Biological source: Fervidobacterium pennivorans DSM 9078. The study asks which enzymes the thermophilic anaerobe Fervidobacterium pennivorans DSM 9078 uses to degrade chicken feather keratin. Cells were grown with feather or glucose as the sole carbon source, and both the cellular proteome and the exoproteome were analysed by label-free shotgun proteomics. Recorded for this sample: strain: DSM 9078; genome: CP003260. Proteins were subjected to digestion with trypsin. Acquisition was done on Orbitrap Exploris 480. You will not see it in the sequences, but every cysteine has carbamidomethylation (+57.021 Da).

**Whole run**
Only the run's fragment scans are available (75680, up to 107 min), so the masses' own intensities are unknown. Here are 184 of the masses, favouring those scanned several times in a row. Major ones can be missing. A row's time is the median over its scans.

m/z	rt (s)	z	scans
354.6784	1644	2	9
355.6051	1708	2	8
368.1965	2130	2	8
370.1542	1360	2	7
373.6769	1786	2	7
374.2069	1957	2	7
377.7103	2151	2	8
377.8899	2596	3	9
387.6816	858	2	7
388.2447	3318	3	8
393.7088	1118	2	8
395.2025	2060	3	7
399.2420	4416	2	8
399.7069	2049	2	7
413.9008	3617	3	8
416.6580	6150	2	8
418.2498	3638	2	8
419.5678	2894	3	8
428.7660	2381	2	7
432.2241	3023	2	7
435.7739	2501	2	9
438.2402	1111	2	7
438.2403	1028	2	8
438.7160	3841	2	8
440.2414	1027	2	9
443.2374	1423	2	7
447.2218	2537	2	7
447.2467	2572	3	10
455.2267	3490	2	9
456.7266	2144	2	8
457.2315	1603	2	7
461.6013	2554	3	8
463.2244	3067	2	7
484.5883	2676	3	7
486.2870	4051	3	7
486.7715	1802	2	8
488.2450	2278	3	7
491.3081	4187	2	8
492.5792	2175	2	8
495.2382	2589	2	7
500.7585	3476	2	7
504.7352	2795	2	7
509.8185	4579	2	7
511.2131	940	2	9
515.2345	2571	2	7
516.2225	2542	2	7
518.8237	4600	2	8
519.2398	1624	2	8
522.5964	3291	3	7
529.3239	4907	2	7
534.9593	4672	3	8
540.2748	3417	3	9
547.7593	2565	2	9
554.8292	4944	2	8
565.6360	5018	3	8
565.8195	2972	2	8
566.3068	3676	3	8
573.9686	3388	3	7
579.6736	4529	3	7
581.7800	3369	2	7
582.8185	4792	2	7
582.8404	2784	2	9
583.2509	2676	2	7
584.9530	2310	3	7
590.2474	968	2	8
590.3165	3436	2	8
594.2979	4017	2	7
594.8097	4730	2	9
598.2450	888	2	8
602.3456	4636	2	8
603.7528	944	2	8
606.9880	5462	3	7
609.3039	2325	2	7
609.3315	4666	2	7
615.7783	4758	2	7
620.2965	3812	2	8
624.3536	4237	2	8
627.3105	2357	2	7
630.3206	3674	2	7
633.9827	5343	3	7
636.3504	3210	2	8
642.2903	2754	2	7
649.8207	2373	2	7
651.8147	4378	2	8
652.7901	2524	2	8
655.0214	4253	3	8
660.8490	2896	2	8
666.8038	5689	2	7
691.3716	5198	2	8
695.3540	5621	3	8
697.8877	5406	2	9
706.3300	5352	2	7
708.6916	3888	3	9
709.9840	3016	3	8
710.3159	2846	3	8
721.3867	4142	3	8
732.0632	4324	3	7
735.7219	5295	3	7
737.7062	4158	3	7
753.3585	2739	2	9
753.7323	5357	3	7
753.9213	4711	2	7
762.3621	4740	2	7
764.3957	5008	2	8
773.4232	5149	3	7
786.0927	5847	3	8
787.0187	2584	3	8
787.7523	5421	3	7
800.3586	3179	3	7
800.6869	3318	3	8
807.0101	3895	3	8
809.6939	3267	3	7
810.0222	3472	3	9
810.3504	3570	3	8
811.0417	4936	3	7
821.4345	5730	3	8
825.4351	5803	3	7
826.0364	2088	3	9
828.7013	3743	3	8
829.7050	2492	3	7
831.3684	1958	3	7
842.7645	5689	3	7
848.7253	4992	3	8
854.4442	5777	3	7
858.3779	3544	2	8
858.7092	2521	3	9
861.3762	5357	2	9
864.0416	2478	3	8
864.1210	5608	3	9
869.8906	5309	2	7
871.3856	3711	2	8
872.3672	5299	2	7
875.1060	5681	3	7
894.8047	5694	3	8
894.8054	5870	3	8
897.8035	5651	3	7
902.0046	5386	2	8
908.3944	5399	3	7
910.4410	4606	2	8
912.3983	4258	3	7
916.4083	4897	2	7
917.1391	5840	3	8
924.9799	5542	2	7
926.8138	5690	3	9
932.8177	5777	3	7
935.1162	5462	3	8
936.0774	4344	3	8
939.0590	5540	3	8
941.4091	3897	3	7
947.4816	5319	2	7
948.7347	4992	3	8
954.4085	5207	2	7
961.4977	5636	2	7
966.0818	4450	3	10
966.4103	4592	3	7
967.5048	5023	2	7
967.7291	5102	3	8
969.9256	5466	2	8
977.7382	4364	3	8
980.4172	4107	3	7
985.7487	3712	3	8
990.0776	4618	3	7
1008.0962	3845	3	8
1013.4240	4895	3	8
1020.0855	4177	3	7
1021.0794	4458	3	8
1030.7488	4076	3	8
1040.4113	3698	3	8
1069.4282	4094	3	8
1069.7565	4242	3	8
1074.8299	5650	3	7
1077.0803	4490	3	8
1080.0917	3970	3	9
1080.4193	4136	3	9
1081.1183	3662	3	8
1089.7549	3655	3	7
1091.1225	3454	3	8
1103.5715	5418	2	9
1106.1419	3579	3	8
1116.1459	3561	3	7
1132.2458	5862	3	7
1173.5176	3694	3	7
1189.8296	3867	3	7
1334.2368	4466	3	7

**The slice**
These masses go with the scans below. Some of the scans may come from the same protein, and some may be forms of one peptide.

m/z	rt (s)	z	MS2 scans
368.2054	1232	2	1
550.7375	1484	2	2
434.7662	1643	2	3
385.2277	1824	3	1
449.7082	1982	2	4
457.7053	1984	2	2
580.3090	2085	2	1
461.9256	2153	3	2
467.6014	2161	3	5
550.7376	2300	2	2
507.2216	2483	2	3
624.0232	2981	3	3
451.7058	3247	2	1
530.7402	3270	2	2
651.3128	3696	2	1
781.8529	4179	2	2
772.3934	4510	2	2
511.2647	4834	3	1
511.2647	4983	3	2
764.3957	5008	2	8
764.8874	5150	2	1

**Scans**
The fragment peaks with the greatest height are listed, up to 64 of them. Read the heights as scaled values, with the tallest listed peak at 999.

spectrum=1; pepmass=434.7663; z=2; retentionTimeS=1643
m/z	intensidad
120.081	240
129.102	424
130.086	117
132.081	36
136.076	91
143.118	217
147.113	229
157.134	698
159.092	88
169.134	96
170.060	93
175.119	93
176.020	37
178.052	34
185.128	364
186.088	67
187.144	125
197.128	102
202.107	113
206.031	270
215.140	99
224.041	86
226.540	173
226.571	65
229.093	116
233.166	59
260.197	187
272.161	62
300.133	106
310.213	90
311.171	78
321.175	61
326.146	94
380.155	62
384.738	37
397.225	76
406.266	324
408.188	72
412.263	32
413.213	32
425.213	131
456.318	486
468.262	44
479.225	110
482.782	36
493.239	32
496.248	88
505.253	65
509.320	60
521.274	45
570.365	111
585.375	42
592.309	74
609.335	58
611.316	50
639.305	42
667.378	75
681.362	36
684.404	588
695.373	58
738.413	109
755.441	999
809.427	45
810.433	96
Peak identities: 129.102 y1-H2O, 130.086 y1-NH3, 147.113 y1, 157.134 a2, 169.134 internal PV-CO, 185.128 b2, 186.088 internal AN, 197.128 internal PV, 229.093 internal NN, 260.197 y2, 300.133 internal ANN, 310.213 internal PVL, 311.171 internal NPV, 326.146 internal NNP, 413.213 b4, 425.213 internal NNPV, 456.318 y4, 493.239 b5-NH3, 570.365 y5, 592.309 b6-NH3, 609.335 b6, 667.378 y6-NH3, 684.404 y6, 738.413 y7-NH3, 755.441 y7
Candidate sequences:
- IANNPVLK (confidence 99%)
From: ABC-type sugar transport system, periplasmic component (Ferpe_1216, H9UCR1)

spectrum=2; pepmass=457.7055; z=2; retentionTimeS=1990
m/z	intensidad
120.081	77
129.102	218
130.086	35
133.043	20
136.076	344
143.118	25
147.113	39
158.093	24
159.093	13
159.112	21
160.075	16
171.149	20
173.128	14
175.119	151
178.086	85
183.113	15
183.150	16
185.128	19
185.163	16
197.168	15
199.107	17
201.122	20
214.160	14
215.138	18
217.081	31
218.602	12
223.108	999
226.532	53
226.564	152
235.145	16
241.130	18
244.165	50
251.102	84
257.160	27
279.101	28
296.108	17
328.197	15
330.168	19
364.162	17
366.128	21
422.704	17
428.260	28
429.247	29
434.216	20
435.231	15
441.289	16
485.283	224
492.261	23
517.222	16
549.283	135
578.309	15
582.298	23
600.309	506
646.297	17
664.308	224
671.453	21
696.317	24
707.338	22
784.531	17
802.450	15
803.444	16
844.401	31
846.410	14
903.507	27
Peak identities: 136.076 imm(Y), 158.093 y1-NH3, 175.119 y1, 223.108 a2, 251.102 b2, 366.128 b3, 428.260 y4-CH4SO, 435.231 y3, 485.283 y5-CH4SO, 492.261 y4, 549.283 y5, 600.309 y6-CH4SO, 646.297 y6-H2O, 664.308 y6
Candidate sequences:
- SYDGGLM[Oxidation]R (confidence 99%)
From: ABC-type sugar transport system, periplasmic component (Ferpe_1216, H9UCR1)

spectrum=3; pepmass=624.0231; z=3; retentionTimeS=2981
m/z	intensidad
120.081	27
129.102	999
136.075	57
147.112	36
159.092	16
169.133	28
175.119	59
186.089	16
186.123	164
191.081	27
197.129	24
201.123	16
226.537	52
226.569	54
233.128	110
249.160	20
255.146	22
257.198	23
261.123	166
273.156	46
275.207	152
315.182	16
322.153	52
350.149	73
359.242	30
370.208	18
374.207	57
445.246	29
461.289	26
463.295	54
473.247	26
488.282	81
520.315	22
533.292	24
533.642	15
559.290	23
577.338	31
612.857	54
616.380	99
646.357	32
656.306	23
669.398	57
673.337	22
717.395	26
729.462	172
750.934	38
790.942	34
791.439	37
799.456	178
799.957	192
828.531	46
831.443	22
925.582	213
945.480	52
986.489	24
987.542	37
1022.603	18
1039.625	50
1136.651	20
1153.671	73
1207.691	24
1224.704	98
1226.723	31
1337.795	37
Peak identities: 136.075 imm(Y), 169.133 internal PV-CO, 175.119 y1, 186.089 internal AN, 186.123 internal GK, 197.129 internal PV, 233.128 internal PY-CO, 255.146 b3-H2O, 261.123 internal PY, 273.156 b3, 359.242 y3, 370.208 b4, 374.207 internal PYI, 445.246 internal PYIA, 463.295 y8^2+, 473.247 b9^2+, 488.282 y4, 520.315 y9^2+, 559.290 internal PYIAN, 577.338 y10^2+, 612.857 y11^2+, 616.380 y5, 646.357 b6, 669.398 y12^2+, 717.395 b7, 729.462 y6, 750.934 y13^2+, 790.942 y14-NH3^2+, 791.439 y14-NH3^2+ isotope, 799.456 y14^2+, 799.957 y14^2+ isotope, 828.531 y7, 831.443 b8, 925.582 y8, 945.480 b9, 1022.603 y9-NH3, 1039.625 y9, 1136.651 y10-NH3, 1153.671 y10, 1207.691 y11-NH3, 1224.704 y11, 1337.795 y12
Candidate sequences:
- SGKPYIANNPVLKEALR (confidence 99%)
From: ABC-type sugar transport system, periplasmic component (Ferpe_1216, H9UCR1)

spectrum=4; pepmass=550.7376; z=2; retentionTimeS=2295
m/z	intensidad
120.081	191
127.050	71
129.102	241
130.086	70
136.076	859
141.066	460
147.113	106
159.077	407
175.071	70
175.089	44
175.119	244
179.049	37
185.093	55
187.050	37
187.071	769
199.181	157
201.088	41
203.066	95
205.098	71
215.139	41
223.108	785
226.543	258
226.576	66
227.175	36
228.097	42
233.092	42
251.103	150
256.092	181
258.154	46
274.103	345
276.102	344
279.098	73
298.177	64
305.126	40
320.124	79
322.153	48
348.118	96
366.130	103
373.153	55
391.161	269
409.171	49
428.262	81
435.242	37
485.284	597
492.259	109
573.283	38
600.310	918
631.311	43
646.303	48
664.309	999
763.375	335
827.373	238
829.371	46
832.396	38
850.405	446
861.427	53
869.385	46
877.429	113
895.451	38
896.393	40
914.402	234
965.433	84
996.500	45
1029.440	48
Relative to scan 2, this peptide measures about 186.06 Da heavier. Shared peaks include that scan's y1, y3, y4 and y6.
Peak identities: 136.076 imm(Y), 159.077 a2, 175.119 y1, 187.071 b2, 256.092 b3-H2O, 258.154 y2-CH4SO, 274.103 b3, 305.126 y2-NH3, 322.153 y2, 348.118 internal DSY-H2O, 366.130 internal DSY, 428.262 y4-CH4SO, 435.242 y3, 485.284 y5-CH4SO, 492.259 y4, 600.310 y6-CH4SO, 646.303 y6-H2O, 664.309 y6, 763.375 y7-CH4SO, 827.373 y7, 850.405 y8-CH4SO, 896.393 y8-H2O, 914.402 y8, 965.433 y9-CH4SO, 1029.440 y9
Candidate sequences:
- ADSYDGGLM[Oxidation]R (confidence 99%)
From: ABC-type sugar transport system, periplasmic component (Ferpe_1216, H9UCR1)

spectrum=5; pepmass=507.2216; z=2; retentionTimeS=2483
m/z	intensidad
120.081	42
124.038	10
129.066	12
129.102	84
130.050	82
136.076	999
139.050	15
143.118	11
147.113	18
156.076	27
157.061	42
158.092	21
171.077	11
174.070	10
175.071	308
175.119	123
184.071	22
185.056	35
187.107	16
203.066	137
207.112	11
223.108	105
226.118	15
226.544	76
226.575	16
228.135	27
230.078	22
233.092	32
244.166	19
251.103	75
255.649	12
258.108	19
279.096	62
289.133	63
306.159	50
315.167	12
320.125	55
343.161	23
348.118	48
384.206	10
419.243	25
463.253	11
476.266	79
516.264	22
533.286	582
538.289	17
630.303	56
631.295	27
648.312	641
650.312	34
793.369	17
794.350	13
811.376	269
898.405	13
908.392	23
Peak identities: 136.076 imm(Y), 158.092 y1-NH3, 175.071 a2, 175.119 y1, 185.056 b2-H2O, 203.066 b2, 223.108 internal SY-CO, 228.135 internal GGL, 230.078 internal DGG, 233.092 internal SY-H2O, 251.103 internal SY, 279.096 internal YD, 289.133 y2-NH3, 306.159 y2, 343.161 internal DGGL, 348.118 b3-H2O, 419.243 y3, 476.266 y4, 516.264 y5-NH3, 533.286 y5, 630.303 y6-H2O, 648.312 y6, 793.369 y7-H2O, 794.350 y7-NH3, 811.376 y7, 898.405 y8
Candidate sequences:
- DSYDGGLMR (confidence 99%)
From: ABC-type sugar transport system, periplasmic component (Ferpe_1216, H9UCR1)

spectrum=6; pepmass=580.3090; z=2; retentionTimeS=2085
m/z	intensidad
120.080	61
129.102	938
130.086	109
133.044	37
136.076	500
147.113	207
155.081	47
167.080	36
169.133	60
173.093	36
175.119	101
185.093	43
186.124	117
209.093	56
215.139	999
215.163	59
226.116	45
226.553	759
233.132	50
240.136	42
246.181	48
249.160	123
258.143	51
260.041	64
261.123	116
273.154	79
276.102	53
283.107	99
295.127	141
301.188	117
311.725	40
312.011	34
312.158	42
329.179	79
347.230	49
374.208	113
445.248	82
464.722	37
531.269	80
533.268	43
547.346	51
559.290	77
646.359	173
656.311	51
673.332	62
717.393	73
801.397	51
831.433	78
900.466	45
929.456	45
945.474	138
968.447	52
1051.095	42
Compared with scan 3, this peptide measures about 710.44 Da lighter. The peaks in common include that scan's b3, b6, b7, b8 and b9. Moved by the same mass: scan 3's y8 to 215.139 (y2 here), y9 to 329.179 (y3 here).
Peak identities: 136.076 imm(Y), 215.139 y2, 273.154 b3, 312.158 y3-NH3, 329.179 y3, 374.208 internal PYI, 464.722 b9-NH3^2+, 533.268 b5, 646.359 b6, 673.332 internal PYIANN, 717.393 b7, 831.433 b8, 945.474 b9
Candidate sequences:
- SGKPYIANNPV (confidence 99%)
From: ABC-type sugar transport system, periplasmic component (Ferpe_1216, H9UCR1)

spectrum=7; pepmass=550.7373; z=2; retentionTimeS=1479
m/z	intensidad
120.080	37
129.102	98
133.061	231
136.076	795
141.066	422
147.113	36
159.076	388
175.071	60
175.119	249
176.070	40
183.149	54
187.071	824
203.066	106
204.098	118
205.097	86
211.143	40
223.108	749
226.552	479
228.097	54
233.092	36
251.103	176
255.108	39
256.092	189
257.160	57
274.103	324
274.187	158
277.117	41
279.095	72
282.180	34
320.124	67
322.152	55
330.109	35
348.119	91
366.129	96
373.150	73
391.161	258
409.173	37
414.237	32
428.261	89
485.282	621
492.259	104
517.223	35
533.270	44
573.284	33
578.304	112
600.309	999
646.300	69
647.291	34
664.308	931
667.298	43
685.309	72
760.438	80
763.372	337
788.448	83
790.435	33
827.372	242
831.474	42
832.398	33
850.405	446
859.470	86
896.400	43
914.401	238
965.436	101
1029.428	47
Same precursor as scan 4, but 14 min earlier. The peaks in common include scan 4's b3, y1, y2, y4, y6, y7, y8 and y9.
Peak identities: 136.076 imm(Y), 159.076 a2, 175.119 y1, 187.071 b2, 256.092 b3-H2O, 274.103 b3, 322.152 y2, 348.119 internal DSY-H2O, 366.129 internal DSY, 428.261 y4-CH4SO, 485.282 y5-CH4SO, 492.259 y4, 600.309 y6-CH4SO, 646.300 y6-H2O, 664.308 y6, 763.372 y7-CH4SO, 827.372 y7, 850.405 y8-CH4SO, 896.400 y8-H2O, 914.401 y8, 965.436 y9-CH4SO, 1029.428 y9
Candidate sequences:
- ADSYDGGLM[Oxidation]R (confidence 99%)
From: ABC-type sugar transport system, periplasmic component (Ferpe_1216, H9UCR1)

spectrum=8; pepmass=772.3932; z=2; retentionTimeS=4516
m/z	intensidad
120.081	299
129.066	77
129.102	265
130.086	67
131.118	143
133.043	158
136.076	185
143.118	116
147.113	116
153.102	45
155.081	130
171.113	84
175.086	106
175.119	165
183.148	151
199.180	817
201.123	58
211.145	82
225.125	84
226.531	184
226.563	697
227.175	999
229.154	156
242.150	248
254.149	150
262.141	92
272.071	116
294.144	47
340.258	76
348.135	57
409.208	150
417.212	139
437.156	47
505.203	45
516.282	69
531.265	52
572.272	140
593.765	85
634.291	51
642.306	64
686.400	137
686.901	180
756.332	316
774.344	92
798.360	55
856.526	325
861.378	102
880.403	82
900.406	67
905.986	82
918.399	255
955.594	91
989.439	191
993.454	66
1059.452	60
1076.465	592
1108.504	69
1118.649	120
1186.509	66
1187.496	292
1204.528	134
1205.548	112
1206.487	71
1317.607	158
Peak identities: 120.081 imm(F), 129.066 internal AG, 129.102 y1-H2O, 130.086 y1-NH3, 136.076 imm(Y), 147.113 y1, 199.180 a2, 227.175 b2, 242.150 internal LQ, 262.141 y2, 340.258 b3, 409.208 y3, 572.272 y4, 593.765 y10-H2O^2+, 756.332 y5-H2O, 774.344 y5, 861.378 y6, 918.399 y7, 989.439 y8, 1059.452 y9-NH3, 1076.465 y9, 1186.509 y10-H2O, 1187.496 y10-NH3, 1204.528 y10, 1317.607 y11
Candidate sequences:
- ILLQSAGSW[Oxidation]YFDK (confidence 90%)
From: ABC-type sugar transport system, periplasmic component (Ferpe_1216, H9UCR1)

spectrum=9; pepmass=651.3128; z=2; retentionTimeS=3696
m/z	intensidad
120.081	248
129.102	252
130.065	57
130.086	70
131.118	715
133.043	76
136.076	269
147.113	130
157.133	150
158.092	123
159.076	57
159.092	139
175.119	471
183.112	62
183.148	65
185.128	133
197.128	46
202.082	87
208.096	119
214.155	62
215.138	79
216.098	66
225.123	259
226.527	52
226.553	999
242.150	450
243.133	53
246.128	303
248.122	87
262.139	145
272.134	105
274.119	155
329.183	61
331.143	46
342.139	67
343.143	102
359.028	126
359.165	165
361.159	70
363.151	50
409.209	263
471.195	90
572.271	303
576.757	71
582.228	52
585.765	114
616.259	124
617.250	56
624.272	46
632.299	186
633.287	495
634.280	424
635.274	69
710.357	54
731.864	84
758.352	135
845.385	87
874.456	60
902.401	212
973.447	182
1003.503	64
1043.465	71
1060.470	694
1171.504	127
Against scan 8, this peptide measures about 242.16 Da lighter. Shared peaks include that scan's y1, y2, y3 and y4.
Peak identities: 120.081 imm(F), 129.102 y1-H2O, 130.086 y1-NH3, 136.076 imm(Y), 147.113 y1, 159.092 imm(W), 214.155 a2, 216.098 internal SAG, 225.123 b2-NH3, 242.150 b2, 262.139 y2, 329.183 b3, 331.143 internal GSW, 409.209 y3, 572.271 y4, 585.765 y10-H2O^2+, 758.352 y5, 845.385 y6, 902.401 y7, 973.447 y8, 1060.470 y9, 1171.504 y10-NH3
Candidate sequences:
- LQSAGSWYFDK (confidence 99%)
From: ABC-type sugar transport system, periplasmic component (Ferpe_1216, H9UCR1)

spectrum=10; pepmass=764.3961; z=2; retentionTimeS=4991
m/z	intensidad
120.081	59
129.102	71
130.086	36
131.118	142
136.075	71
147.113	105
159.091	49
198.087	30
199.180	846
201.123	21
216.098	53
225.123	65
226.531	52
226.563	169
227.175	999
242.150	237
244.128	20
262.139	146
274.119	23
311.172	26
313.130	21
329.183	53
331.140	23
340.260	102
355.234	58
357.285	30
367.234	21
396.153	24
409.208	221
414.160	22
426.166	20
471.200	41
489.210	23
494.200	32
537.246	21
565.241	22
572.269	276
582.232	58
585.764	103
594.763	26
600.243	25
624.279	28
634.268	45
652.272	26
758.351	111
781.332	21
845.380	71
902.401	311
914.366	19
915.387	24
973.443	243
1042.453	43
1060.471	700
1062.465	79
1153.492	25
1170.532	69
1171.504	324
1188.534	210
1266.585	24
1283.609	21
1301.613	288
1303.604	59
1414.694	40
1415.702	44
Against scan 8, the neutral mass is about 15.99 Da lighter. Shared peaks include that scan's b2, b3, y1, y2, y3 and y4. Moved by the same mass: that scan's y5 to 758.351, y6 to 845.380, y7 to 902.401, y8 to 973.443, y9 to 1060.471.
Peak identities: 120.081 imm(F), 129.102 y1-H2O, 130.086 y1-NH3, 136.075 imm(Y), 147.113 y1, 159.091 imm(W), 198.087 internal QS-H2O, 199.180 a2, 216.098 internal QS, 227.175 b2, 242.150 internal LQ, 244.128 y2-H2O, 262.139 y2, 274.119 internal SW, 311.172 internal LQS-H2O, 313.130 internal GSW-H2O, 329.183 internal LQS, 331.140 internal GSW, 340.260 b3, 355.234 internal LLQ, 409.208 y3, 426.166 internal YFD, 494.200 internal GSWY, 572.269 y4, 585.764 y10-H2O^2+, 594.763 y10^2+, 758.351 y5, 845.380 y6, 902.401 y7, 973.443 y8, 1042.453 y9-H2O, 1060.471 y9, 1171.504 y10-NH3, 1188.534 y10, 1283.609 y11-H2O, 1301.613 y11, 1414.694 y12, 1415.702 y12 isotope
Candidate sequences:
- ILLQSAGSWYFDK (confidence 99%)
From: ABC-type sugar transport system, periplasmic component (Ferpe_1216, H9UCR1)

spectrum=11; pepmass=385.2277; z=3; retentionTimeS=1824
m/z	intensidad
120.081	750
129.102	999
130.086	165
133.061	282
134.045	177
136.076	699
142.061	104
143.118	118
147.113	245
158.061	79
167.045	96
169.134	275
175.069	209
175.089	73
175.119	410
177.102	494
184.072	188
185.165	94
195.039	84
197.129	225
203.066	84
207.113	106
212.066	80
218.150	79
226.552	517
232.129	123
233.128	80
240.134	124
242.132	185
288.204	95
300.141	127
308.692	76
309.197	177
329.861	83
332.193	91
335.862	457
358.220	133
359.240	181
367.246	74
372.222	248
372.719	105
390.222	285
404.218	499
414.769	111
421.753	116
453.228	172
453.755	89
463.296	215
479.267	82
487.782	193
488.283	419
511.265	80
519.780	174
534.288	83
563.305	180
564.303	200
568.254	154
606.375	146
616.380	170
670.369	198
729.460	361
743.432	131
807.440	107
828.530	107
Against scan 3, this peptide measures about 716.39 Da lighter. Recurring here: scan 3's y1, y3, y4, y5, y6, y7 and y8^2+.
Peak identities: 175.119 y1, 212.066 b2-NH3, 288.204 y2, 308.692 y5^2+, 309.197 y8^3+, 359.240 y3, 414.769 y7^2+, 463.296 y8^2+, 488.283 y4, 616.380 y5, 729.460 y6, 828.530 y7
Candidate sequences:
- NNPVLKEALR (confidence 99%)
From: ABC-type sugar transport system, periplasmic component (Ferpe_1216, H9UCR1)

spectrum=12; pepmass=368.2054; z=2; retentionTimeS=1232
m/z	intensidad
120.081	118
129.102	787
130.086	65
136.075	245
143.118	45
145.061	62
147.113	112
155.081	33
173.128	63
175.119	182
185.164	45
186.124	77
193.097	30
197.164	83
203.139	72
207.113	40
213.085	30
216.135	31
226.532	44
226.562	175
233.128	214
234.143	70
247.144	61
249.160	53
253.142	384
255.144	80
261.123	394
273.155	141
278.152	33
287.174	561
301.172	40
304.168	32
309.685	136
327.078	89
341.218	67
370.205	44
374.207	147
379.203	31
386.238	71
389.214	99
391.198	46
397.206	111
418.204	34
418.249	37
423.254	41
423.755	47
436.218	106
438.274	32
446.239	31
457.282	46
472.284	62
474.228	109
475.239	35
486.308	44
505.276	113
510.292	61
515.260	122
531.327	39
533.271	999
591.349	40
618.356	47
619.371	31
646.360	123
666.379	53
Against scan 6, this peptide measures about 424.21 Da lighter. Recurring here: that scan's b3, b5 and b6.
Peak identities: 136.075 imm(Y), 145.061 b2, 203.139 y2, 255.144 b3-H2O, 273.155 b3, 370.205 b4, 374.207 internal PYI, 446.239 internal GKPY, 505.276 a5, 515.260 b5-H2O, 533.271 b5, 591.349 y5, 618.356 a6, 646.360 b6
Candidate sequences:
- SGKPYIA (confidence 90%)
From: ABC-type sugar transport system, periplasmic component (Ferpe_1216, H9UCR1)

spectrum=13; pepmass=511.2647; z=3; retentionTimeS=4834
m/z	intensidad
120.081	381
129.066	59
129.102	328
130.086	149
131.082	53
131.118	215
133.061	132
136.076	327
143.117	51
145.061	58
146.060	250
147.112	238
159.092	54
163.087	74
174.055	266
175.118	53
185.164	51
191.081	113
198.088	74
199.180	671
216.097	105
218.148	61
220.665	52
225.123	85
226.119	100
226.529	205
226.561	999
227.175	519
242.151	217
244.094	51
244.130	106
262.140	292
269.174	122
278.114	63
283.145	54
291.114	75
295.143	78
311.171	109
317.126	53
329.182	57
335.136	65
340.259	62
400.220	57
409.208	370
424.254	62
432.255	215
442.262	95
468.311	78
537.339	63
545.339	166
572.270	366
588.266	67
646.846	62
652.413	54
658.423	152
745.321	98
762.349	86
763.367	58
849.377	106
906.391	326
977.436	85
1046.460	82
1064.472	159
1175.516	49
Compared with scan 10, this peptide measures about 3.99 Da heavier. Shared peaks include that scan's b2, b3, y1, y2, y3 and y4. Shifted by that mass: scan 10's y5 to 762.349, y6 to 849.377, y7 to 906.391, y8 to 977.436, y9 to 1064.472.
Peak identities: 120.081 imm(F), 129.066 internal AG, 129.102 y1-H2O, 130.086 y1-NH3, 136.076 imm(Y), 145.061 internal GS, 147.112 y1, 159.092 imm(W), 198.088 internal QS-H2O, 199.180 a2, 216.097 internal QS, 227.175 b2, 242.151 internal LQ, 244.130 y2-H2O, 262.140 y2, 278.114 internal SW[Trp->Kynurenin], 311.171 internal LQS-H2O, 317.126 internal GSW[Trp->Kynurenin]-H2O, 329.182 internal LQS, 335.136 internal GSW[Trp->Kynurenin], 340.259 b3, 400.220 internal LQSA, 409.208 y3, 442.262 internal LLQS, 537.339 b5-H2O, 572.270 y4, 745.321 y5-NH3, 762.349 y5, 849.377 y6, 906.391 y7, 977.436 y8, 1046.460 y9-H2O, 1064.472 y9
Candidate sequences:
- ILLQSAGSW[Trp->Kynurenin]YFDK (confidence 90%)
From: ABC-type sugar transport system, periplasmic component (Ferpe_1216, H9UCR1)

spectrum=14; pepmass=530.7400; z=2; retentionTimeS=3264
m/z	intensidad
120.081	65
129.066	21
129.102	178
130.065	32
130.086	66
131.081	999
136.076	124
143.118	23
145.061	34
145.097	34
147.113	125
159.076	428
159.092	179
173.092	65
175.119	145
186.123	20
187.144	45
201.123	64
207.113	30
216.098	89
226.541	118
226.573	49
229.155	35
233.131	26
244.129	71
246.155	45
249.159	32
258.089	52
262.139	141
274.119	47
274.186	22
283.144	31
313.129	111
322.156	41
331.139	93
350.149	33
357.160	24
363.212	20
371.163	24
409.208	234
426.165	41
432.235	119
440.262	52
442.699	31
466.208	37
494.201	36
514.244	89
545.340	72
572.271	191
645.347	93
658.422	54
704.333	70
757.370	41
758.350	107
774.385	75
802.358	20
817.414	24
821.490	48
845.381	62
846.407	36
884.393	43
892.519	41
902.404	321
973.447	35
Against scan 9, the neutral mass is about 241.15 Da lighter. Recurring here: scan 9's y1, y2, y3, y4, y5, y6, y7 and y8.
Peak identities: 120.081 imm(F), 129.066 internal AG, 129.102 y1-H2O, 130.086 y1-NH3, 131.081 a2, 136.076 imm(Y), 145.061 internal GS, 147.113 y1, 159.076 b2, 159.092 imm(W), 216.098 b3, 244.129 y2-H2O, 262.139 y2, 274.119 internal SW, 313.129 internal GSW-H2O, 322.156 internal WY-CO, 331.139 internal GSW, 350.149 internal WY, 371.163 y5-NH3^2+, 409.208 y3, 426.165 internal YFD, 442.699 y7-H2O^2+, 494.201 internal GSWY, 572.271 y4, 758.350 y5, 845.381 y6, 884.393 y7-H2O, 902.404 y7, 973.447 y8
Candidate sequences:
- SAGSWYFDK (confidence 99%)
From: ABC-type sugar transport system, periplasmic component (Ferpe_1216, H9UCR1)

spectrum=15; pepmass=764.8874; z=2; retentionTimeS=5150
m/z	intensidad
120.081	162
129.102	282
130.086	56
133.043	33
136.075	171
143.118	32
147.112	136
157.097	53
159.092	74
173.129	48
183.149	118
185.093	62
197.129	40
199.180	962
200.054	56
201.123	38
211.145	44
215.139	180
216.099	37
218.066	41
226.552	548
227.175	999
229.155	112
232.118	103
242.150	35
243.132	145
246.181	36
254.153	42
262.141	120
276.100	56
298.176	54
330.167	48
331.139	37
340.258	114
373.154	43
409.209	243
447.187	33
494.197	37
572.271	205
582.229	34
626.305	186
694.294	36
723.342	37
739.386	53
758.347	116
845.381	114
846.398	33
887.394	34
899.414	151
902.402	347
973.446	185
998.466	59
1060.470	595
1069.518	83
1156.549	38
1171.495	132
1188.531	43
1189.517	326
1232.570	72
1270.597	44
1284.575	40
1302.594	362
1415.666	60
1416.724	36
Relative to scan 10, this peptide measures about 0.98 Da heavier. Recurring here: that scan's y2, y3, y4, y5, y6, y7, y8 and y9. Moved by the same mass: that scan's y10 to 1189.517, y11 to 1302.594, y12 to 1415.666.
Peak identities: 120.081 imm(F), 129.102 y1-H2O, 130.086 y1-NH3, 136.075 imm(Y), 147.112 y1, 159.092 imm(W), 199.180 a2, 215.139 internal LQ[Deamidated]-CO, 216.099 internal SAG, 227.175 b2, 243.132 internal LQ[Deamidated], 262.141 y2, 330.167 internal LQ[Deamidated]S, 331.139 internal GSW, 340.258 b3, 409.209 y3, 572.271 y4, 758.347 y5, 845.381 y6, 902.402 y7, 973.446 y8, 1060.470 y9, 1171.495 y10-H2O, 1189.517 y10, 1284.575 y11-H2O, 1302.594 y11, 1415.666 y12
Candidate sequences:
- ILLQ[Deamidated]SAGSWYFDK (confidence 99%)
From: ABC-type sugar transport system, periplasmic component (Ferpe_1216, H9UCR1)

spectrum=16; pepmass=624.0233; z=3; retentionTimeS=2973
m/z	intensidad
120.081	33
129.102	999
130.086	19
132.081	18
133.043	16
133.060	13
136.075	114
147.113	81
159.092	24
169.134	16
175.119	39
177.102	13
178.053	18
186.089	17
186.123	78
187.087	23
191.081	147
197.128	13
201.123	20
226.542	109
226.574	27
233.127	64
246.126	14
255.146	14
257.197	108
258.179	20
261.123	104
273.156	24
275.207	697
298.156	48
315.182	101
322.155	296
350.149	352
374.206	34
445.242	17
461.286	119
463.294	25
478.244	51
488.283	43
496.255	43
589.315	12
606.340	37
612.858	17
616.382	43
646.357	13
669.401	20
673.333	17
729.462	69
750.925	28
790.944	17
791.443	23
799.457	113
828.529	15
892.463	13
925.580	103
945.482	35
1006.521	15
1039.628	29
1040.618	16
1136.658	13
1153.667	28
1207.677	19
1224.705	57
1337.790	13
Same precursor as scan 3 and at about the same time. Recurring here: scan 3's y9, y10, y11, y11^2+, y12, y12^2+, y13^2+ and y14^2+.
Peak identities: 136.075 imm(Y), 175.119 y1, 255.146 b3-H2O, 273.156 b3, 463.294 y8^2+, 488.283 y4, 612.858 y11^2+, 616.382 y5, 646.357 b6, 669.401 y12^2+, 729.462 y6, 750.925 y13^2+, 790.944 y14-NH3^2+, 791.443 y14-NH3^2+ isotope, 799.457 y14^2+, 828.529 y7, 925.580 y8, 945.482 b9, 1039.628 y9, 1153.667 y10, 1207.677 y11-NH3, 1224.705 y11, 1337.790 y12
Candidate sequences:
- SGKPYIANNPVLKEALR (confidence 99%)
From: ABC-type sugar transport system, periplasmic component (Ferpe_1216, H9UCR1)

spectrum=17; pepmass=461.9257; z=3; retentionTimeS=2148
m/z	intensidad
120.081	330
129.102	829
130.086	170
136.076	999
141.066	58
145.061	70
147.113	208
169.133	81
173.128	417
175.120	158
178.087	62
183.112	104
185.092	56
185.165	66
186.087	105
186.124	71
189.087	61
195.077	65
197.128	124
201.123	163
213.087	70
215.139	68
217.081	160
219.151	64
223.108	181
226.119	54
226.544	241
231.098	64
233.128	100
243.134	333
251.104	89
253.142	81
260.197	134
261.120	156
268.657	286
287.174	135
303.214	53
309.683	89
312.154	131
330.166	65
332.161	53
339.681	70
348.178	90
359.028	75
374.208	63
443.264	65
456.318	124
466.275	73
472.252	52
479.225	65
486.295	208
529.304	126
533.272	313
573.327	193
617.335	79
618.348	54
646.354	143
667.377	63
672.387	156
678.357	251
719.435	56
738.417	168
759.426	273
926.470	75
Peak identities: 129.102 y1-H2O, 130.086 y1-NH3, 136.076 imm(Y), 145.061 b2, 147.113 y1, 260.197 y2, 374.208 internal PYI, 456.318 y4, 533.272 b5, 646.354 b6, 667.377 y6, 738.417 y7
Candidate sequences:
- SGKPYIAN[Ammonia-loss]NPVLK (confidence 35%)
- SGKPYIANN[Ammonia-loss]PVLK (confidence 35%)
The fragments leave the site open.
From: ABC-type sugar transport system, periplasmic component (Ferpe_1216, H9UCR1), if the peptide is right

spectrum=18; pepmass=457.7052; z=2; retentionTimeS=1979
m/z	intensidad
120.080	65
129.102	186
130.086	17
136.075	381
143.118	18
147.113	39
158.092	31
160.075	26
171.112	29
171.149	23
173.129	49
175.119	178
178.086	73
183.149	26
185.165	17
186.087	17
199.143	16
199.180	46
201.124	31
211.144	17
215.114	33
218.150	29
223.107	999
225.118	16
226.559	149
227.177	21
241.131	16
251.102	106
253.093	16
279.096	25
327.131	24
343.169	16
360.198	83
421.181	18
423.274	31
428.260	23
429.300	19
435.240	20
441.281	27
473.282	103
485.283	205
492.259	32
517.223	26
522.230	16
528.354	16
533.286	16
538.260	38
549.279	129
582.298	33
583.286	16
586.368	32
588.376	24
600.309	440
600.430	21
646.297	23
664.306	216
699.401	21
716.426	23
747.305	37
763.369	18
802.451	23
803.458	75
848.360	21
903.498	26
Same precursor as scan 2 and at about the same time. Recurring here: scan 2's b2, y1, y3, y4, y5 and y6.
Peak identities: 136.075 imm(Y), 143.118 internal GL-CO, 158.092 y1-NH3, 171.112 internal GL, 175.119 y1, 223.107 a2, 251.102 b2, 279.096 internal YD, 428.260 y4-CH4SO, 435.240 y3, 485.283 y5-CH4SO, 492.259 y4, 549.279 y5, 600.309 y6-CH4SO, 646.297 y6-H2O, 664.306 y6, 763.369 y7-CH4SO
Candidate sequences:
- SYDGGLM[Oxidation]R (confidence 99%)
From: ABC-type sugar transport system, periplasmic component (Ferpe_1216, H9UCR1)

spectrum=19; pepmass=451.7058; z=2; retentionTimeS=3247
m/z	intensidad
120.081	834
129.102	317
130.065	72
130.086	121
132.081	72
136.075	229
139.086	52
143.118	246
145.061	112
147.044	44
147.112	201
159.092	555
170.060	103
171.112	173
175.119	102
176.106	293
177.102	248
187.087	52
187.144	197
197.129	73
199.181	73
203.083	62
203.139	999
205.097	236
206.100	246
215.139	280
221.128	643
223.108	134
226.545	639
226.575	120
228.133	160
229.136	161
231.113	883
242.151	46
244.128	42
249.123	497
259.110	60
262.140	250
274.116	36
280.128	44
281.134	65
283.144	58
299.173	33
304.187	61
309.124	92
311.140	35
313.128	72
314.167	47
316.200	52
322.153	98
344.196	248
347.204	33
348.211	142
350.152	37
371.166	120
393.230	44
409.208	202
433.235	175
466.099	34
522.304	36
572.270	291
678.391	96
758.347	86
Relative to scan 14, the neutral mass is about 158.07 Da lighter. The peaks in common include that scan's y1, y2, y3, y4 and y5.
Peak identities: 120.081 imm(F), 129.102 y1-H2O, 130.086 y1-NH3, 136.075 imm(Y), 145.061 b2, 147.112 y1, 159.092 imm(W), 244.128 y2-H2O, 262.140 y2, 313.128 b3-H2O, 371.166 y5-NH3^2+, 409.208 y3, 572.270 y4, 758.347 y5
Candidate sequences:
- GSWYFDK (confidence 99%)
From: ABC-type sugar transport system, periplasmic component (Ferpe_1216, H9UCR1)

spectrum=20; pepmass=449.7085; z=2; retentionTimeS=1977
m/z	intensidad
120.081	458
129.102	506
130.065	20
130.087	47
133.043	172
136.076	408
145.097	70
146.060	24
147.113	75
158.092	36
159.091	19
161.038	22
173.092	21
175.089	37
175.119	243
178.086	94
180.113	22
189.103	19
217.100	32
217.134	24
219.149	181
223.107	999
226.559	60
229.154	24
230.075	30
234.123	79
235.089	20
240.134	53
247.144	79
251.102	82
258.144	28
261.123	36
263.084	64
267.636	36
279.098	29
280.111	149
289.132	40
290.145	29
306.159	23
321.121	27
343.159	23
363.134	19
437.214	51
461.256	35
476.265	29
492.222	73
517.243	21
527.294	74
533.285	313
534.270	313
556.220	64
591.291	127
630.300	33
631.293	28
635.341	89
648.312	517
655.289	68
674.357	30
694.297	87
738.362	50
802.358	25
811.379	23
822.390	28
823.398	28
Relative to scan 18, the neutral mass is about 15.99 Da lighter. The peaks in common include that scan's b2 and y1. Shifted by that mass: that scan's y4 to 476.265, y5 to 533.285, y6 to 648.312.
Peak identities: 136.076 imm(Y), 158.092 y1-NH3, 175.119 y1, 223.107 a2, 230.075 internal DGG, 251.102 b2, 279.098 internal YD, 289.132 y2-NH3, 306.159 y2, 343.159 internal DGGL, 476.265 y4, 533.285 y5, 630.300 y6-H2O, 648.312 y6, 811.379 y7
Candidate sequences:
- SYDGGLMR (confidence 99%)
From: ABC-type sugar transport system, periplasmic component (Ferpe_1216, H9UCR1)

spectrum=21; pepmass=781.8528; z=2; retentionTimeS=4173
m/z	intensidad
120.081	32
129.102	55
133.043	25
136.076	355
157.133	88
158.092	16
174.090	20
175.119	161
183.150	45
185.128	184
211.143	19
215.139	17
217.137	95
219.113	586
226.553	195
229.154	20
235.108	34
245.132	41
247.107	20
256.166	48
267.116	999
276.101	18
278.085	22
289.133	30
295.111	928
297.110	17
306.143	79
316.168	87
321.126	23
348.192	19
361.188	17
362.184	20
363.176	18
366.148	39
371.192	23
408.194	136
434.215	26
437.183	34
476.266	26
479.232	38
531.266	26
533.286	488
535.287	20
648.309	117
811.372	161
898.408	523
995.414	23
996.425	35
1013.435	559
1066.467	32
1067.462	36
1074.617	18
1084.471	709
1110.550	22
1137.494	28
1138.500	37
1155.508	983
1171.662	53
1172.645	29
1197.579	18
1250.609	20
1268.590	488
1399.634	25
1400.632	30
Relative to scan 5, the neutral mass is about 549.26 Da heavier. The peaks in common include that scan's y1, y4, y5, y6, y7 and y8.
Peak identities: 136.076 imm(Y), 157.133 internal IA-CO, 158.092 y1-NH3, 175.119 y1, 185.128 internal IA, 217.137 internal MI-CO, 245.132 internal MI, 256.166 internal IAA, 267.116 a2, 289.133 y2-NH3, 295.111 b2, 316.168 internal MIA, 371.192 internal IAAD, 408.194 b3, 476.266 y4, 479.232 b4, 533.286 y5, 648.309 y6, 811.372 y7, 898.408 y8, 1013.435 y9, 1066.467 y10-H2O, 1067.462 y10-H2O isotope, 1084.471 y10, 1137.494 y11-H2O, 1138.500 y11-H2O isotope, 1155.508 y11, 1268.590 y12, 1399.634 y13, 1400.632 y13 isotope
Candidate sequences:
- YMIAADSYDGGLMR (confidence 99%)
From: ABC-type sugar transport system, periplasmic component (Ferpe_1216, H9UCR1)

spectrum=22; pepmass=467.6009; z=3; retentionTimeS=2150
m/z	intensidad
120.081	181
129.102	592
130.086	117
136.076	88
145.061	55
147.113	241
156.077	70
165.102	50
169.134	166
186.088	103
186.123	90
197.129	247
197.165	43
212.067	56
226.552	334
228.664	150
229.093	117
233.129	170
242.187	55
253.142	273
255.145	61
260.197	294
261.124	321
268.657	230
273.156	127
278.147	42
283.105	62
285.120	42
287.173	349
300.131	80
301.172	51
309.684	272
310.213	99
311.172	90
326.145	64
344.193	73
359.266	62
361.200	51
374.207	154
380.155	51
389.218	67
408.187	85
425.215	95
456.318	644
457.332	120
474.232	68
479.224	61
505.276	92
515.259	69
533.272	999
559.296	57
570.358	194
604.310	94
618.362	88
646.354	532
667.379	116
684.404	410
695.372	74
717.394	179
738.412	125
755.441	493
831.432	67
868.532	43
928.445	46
Against scan 6, the neutral mass is about 241.18 Da heavier. Shared peaks include scan 6's b3, b5, b6, b7 and b8. Shifted by that mass: scan 6's y2 to 456.318 (y4 here), y3 to 570.358 (y5 here).
Peak identities: 129.102 y1-H2O, 130.086 y1-NH3, 136.076 imm(Y), 145.061 b2, 147.113 y1, 169.134 internal PV-CO, 186.088 internal AN, 186.123 internal GK, 197.129 internal PV, 228.664 y4^2+, 229.093 internal NN, 233.129 internal PY-CO, 242.187 y2-H2O, 255.145 b3-H2O, 260.197 y2, 261.124 internal PY, 273.156 b3, 300.131 internal ANN, 310.213 internal PVL, 311.172 internal NPV, 326.145 internal NNP, 359.266 y3, 374.207 internal PYI, 389.218 internal KPY, 425.215 internal NNPV, 456.318 y4, 505.276 a5, 515.259 b5-H2O, 533.272 b5, 570.358 y5, 618.362 a6, 646.354 b6, 667.379 y6-NH3, 684.404 y6, 717.394 b7, 738.412 y7-NH3, 755.441 y7, 831.432 b8, 868.532 y8, 928.445 b9-NH3
Candidate sequences:
- SGKPYIANNPVLK (confidence 99%)
From: ABC-type sugar transport system, periplasmic component (Ferpe_1216, H9UCR1)

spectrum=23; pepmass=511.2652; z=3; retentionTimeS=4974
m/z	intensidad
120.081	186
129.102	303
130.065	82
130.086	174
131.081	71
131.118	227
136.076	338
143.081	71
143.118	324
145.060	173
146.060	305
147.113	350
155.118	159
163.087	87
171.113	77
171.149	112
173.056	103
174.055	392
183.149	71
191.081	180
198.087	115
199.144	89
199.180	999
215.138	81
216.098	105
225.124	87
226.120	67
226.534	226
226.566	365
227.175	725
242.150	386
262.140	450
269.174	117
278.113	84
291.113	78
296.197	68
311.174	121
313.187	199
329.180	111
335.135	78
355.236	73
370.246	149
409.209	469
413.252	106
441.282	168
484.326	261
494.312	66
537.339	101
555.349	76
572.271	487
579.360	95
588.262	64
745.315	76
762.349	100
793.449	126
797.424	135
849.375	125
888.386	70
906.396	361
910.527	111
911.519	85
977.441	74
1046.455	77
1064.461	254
Same precursor as scan 13, but 2 min later. Shared peaks include that scan's y2, y3, y4, y5, y6, y7, y8 and y9.
Peak identities: 120.081 imm(F), 129.102 y1-H2O, 130.086 y1-NH3, 136.076 imm(Y), 145.060 internal GS, 147.113 y1, 198.087 internal QS-H2O, 199.180 a2, 216.098 internal QS, 227.175 b2, 242.150 internal LQ, 262.140 y2, 278.113 internal SW[Trp->Kynurenin], 329.180 internal LQS, 335.135 internal GSW[Trp->Kynurenin], 355.236 internal LLQ, 409.209 y3, 537.339 b5-H2O, 555.349 b5, 572.271 y4, 745.315 y5-NH3, 762.349 y5, 849.375 y6, 888.386 y7-H2O, 906.396 y7, 977.441 y8, 1046.455 y9-H2O, 1064.461 y9
Candidate sequences:
- ILLQSAGSW[Trp->Kynurenin]YFDK (confidence 90%)
From: ABC-type sugar transport system, periplasmic component (Ferpe_1216, H9UCR1)

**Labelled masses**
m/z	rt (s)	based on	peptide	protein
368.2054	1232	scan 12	SGKPYIA	ABC-type sugar transport system, periplasmic component (H9UCR1)
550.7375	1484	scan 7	ADSYDGGLM[Oxidation]R	ABC-type sugar transport system, periplasmic component (H9UCR1)
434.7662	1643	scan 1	IANNPVLK	ABC-type sugar transport system, periplasmic component (H9UCR1)
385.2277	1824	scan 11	NNPVLKEALR	ABC-type sugar transport system, periplasmic component (H9UCR1)
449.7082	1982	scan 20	SYDGGLMR	ABC-type sugar transport system, periplasmic component (H9UCR1)
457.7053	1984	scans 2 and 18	SYDGGLM[Oxidation]R	ABC-type sugar transport system, periplasmic component (H9UCR1)
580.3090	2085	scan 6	SGKPYIANNPV	ABC-type sugar transport system, periplasmic component (H9UCR1)
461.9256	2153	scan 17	SGKPYIAN[Ammonia-loss]NPVLK (only a guess)	ABC-type sugar transport system, periplasmic component (H9UCR1), if the peptide is right
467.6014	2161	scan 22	SGKPYIANNPVLK	ABC-type sugar transport system, periplasmic component (H9UCR1)
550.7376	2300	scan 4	ADSYDGGLM[Oxidation]R	ABC-type sugar transport system, periplasmic component (H9UCR1)
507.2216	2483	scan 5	DSYDGGLMR	ABC-type sugar transport system, periplasmic component (H9UCR1)
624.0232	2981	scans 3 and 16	SGKPYIANNPVLKEALR	ABC-type sugar transport system, periplasmic component (H9UCR1)
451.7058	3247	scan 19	GSWYFDK	ABC-type sugar transport system, periplasmic component (H9UCR1)
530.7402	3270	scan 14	SAGSWYFDK	ABC-type sugar transport system, periplasmic component (H9UCR1)
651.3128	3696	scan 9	LQSAGSWYFDK	ABC-type sugar transport system, periplasmic component (H9UCR1)
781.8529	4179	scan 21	YMIAADSYDGGLMR	ABC-type sugar transport system, periplasmic component (H9UCR1)
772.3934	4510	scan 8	ILLQSAGSW[Oxidation]YFDK	ABC-type sugar transport system, periplasmic component (H9UCR1)
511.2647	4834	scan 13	ILLQSAGSW[Trp->Kynurenin]YFDK	ABC-type sugar transport system, periplasmic component (H9UCR1)
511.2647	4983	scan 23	ILLQSAGSW[Trp->Kynurenin]YFDK	ABC-type sugar transport system, periplasmic component (H9UCR1)
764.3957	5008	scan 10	ILLQSAGSWYFDK	ABC-type sugar transport system, periplasmic component (H9UCR1)
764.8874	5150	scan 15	ILLQ[Deamidated]SAGSWYFDK	ABC-type sugar transport system, periplasmic component (H9UCR1)

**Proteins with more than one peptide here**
- Scans 1, 2, 3, 4, 5, 6, 7, 8, 9, 10, 11, 12, 13, 14, 15, 16, 18, 19, 20, 21, 22 and 23: 14 peptides of ABC-type sugar transport system, periplasmic component (Ferpe_1216, H9UCR1). These scans cover residues 182-225 of its 419 residues. Scan 17 may belong here too.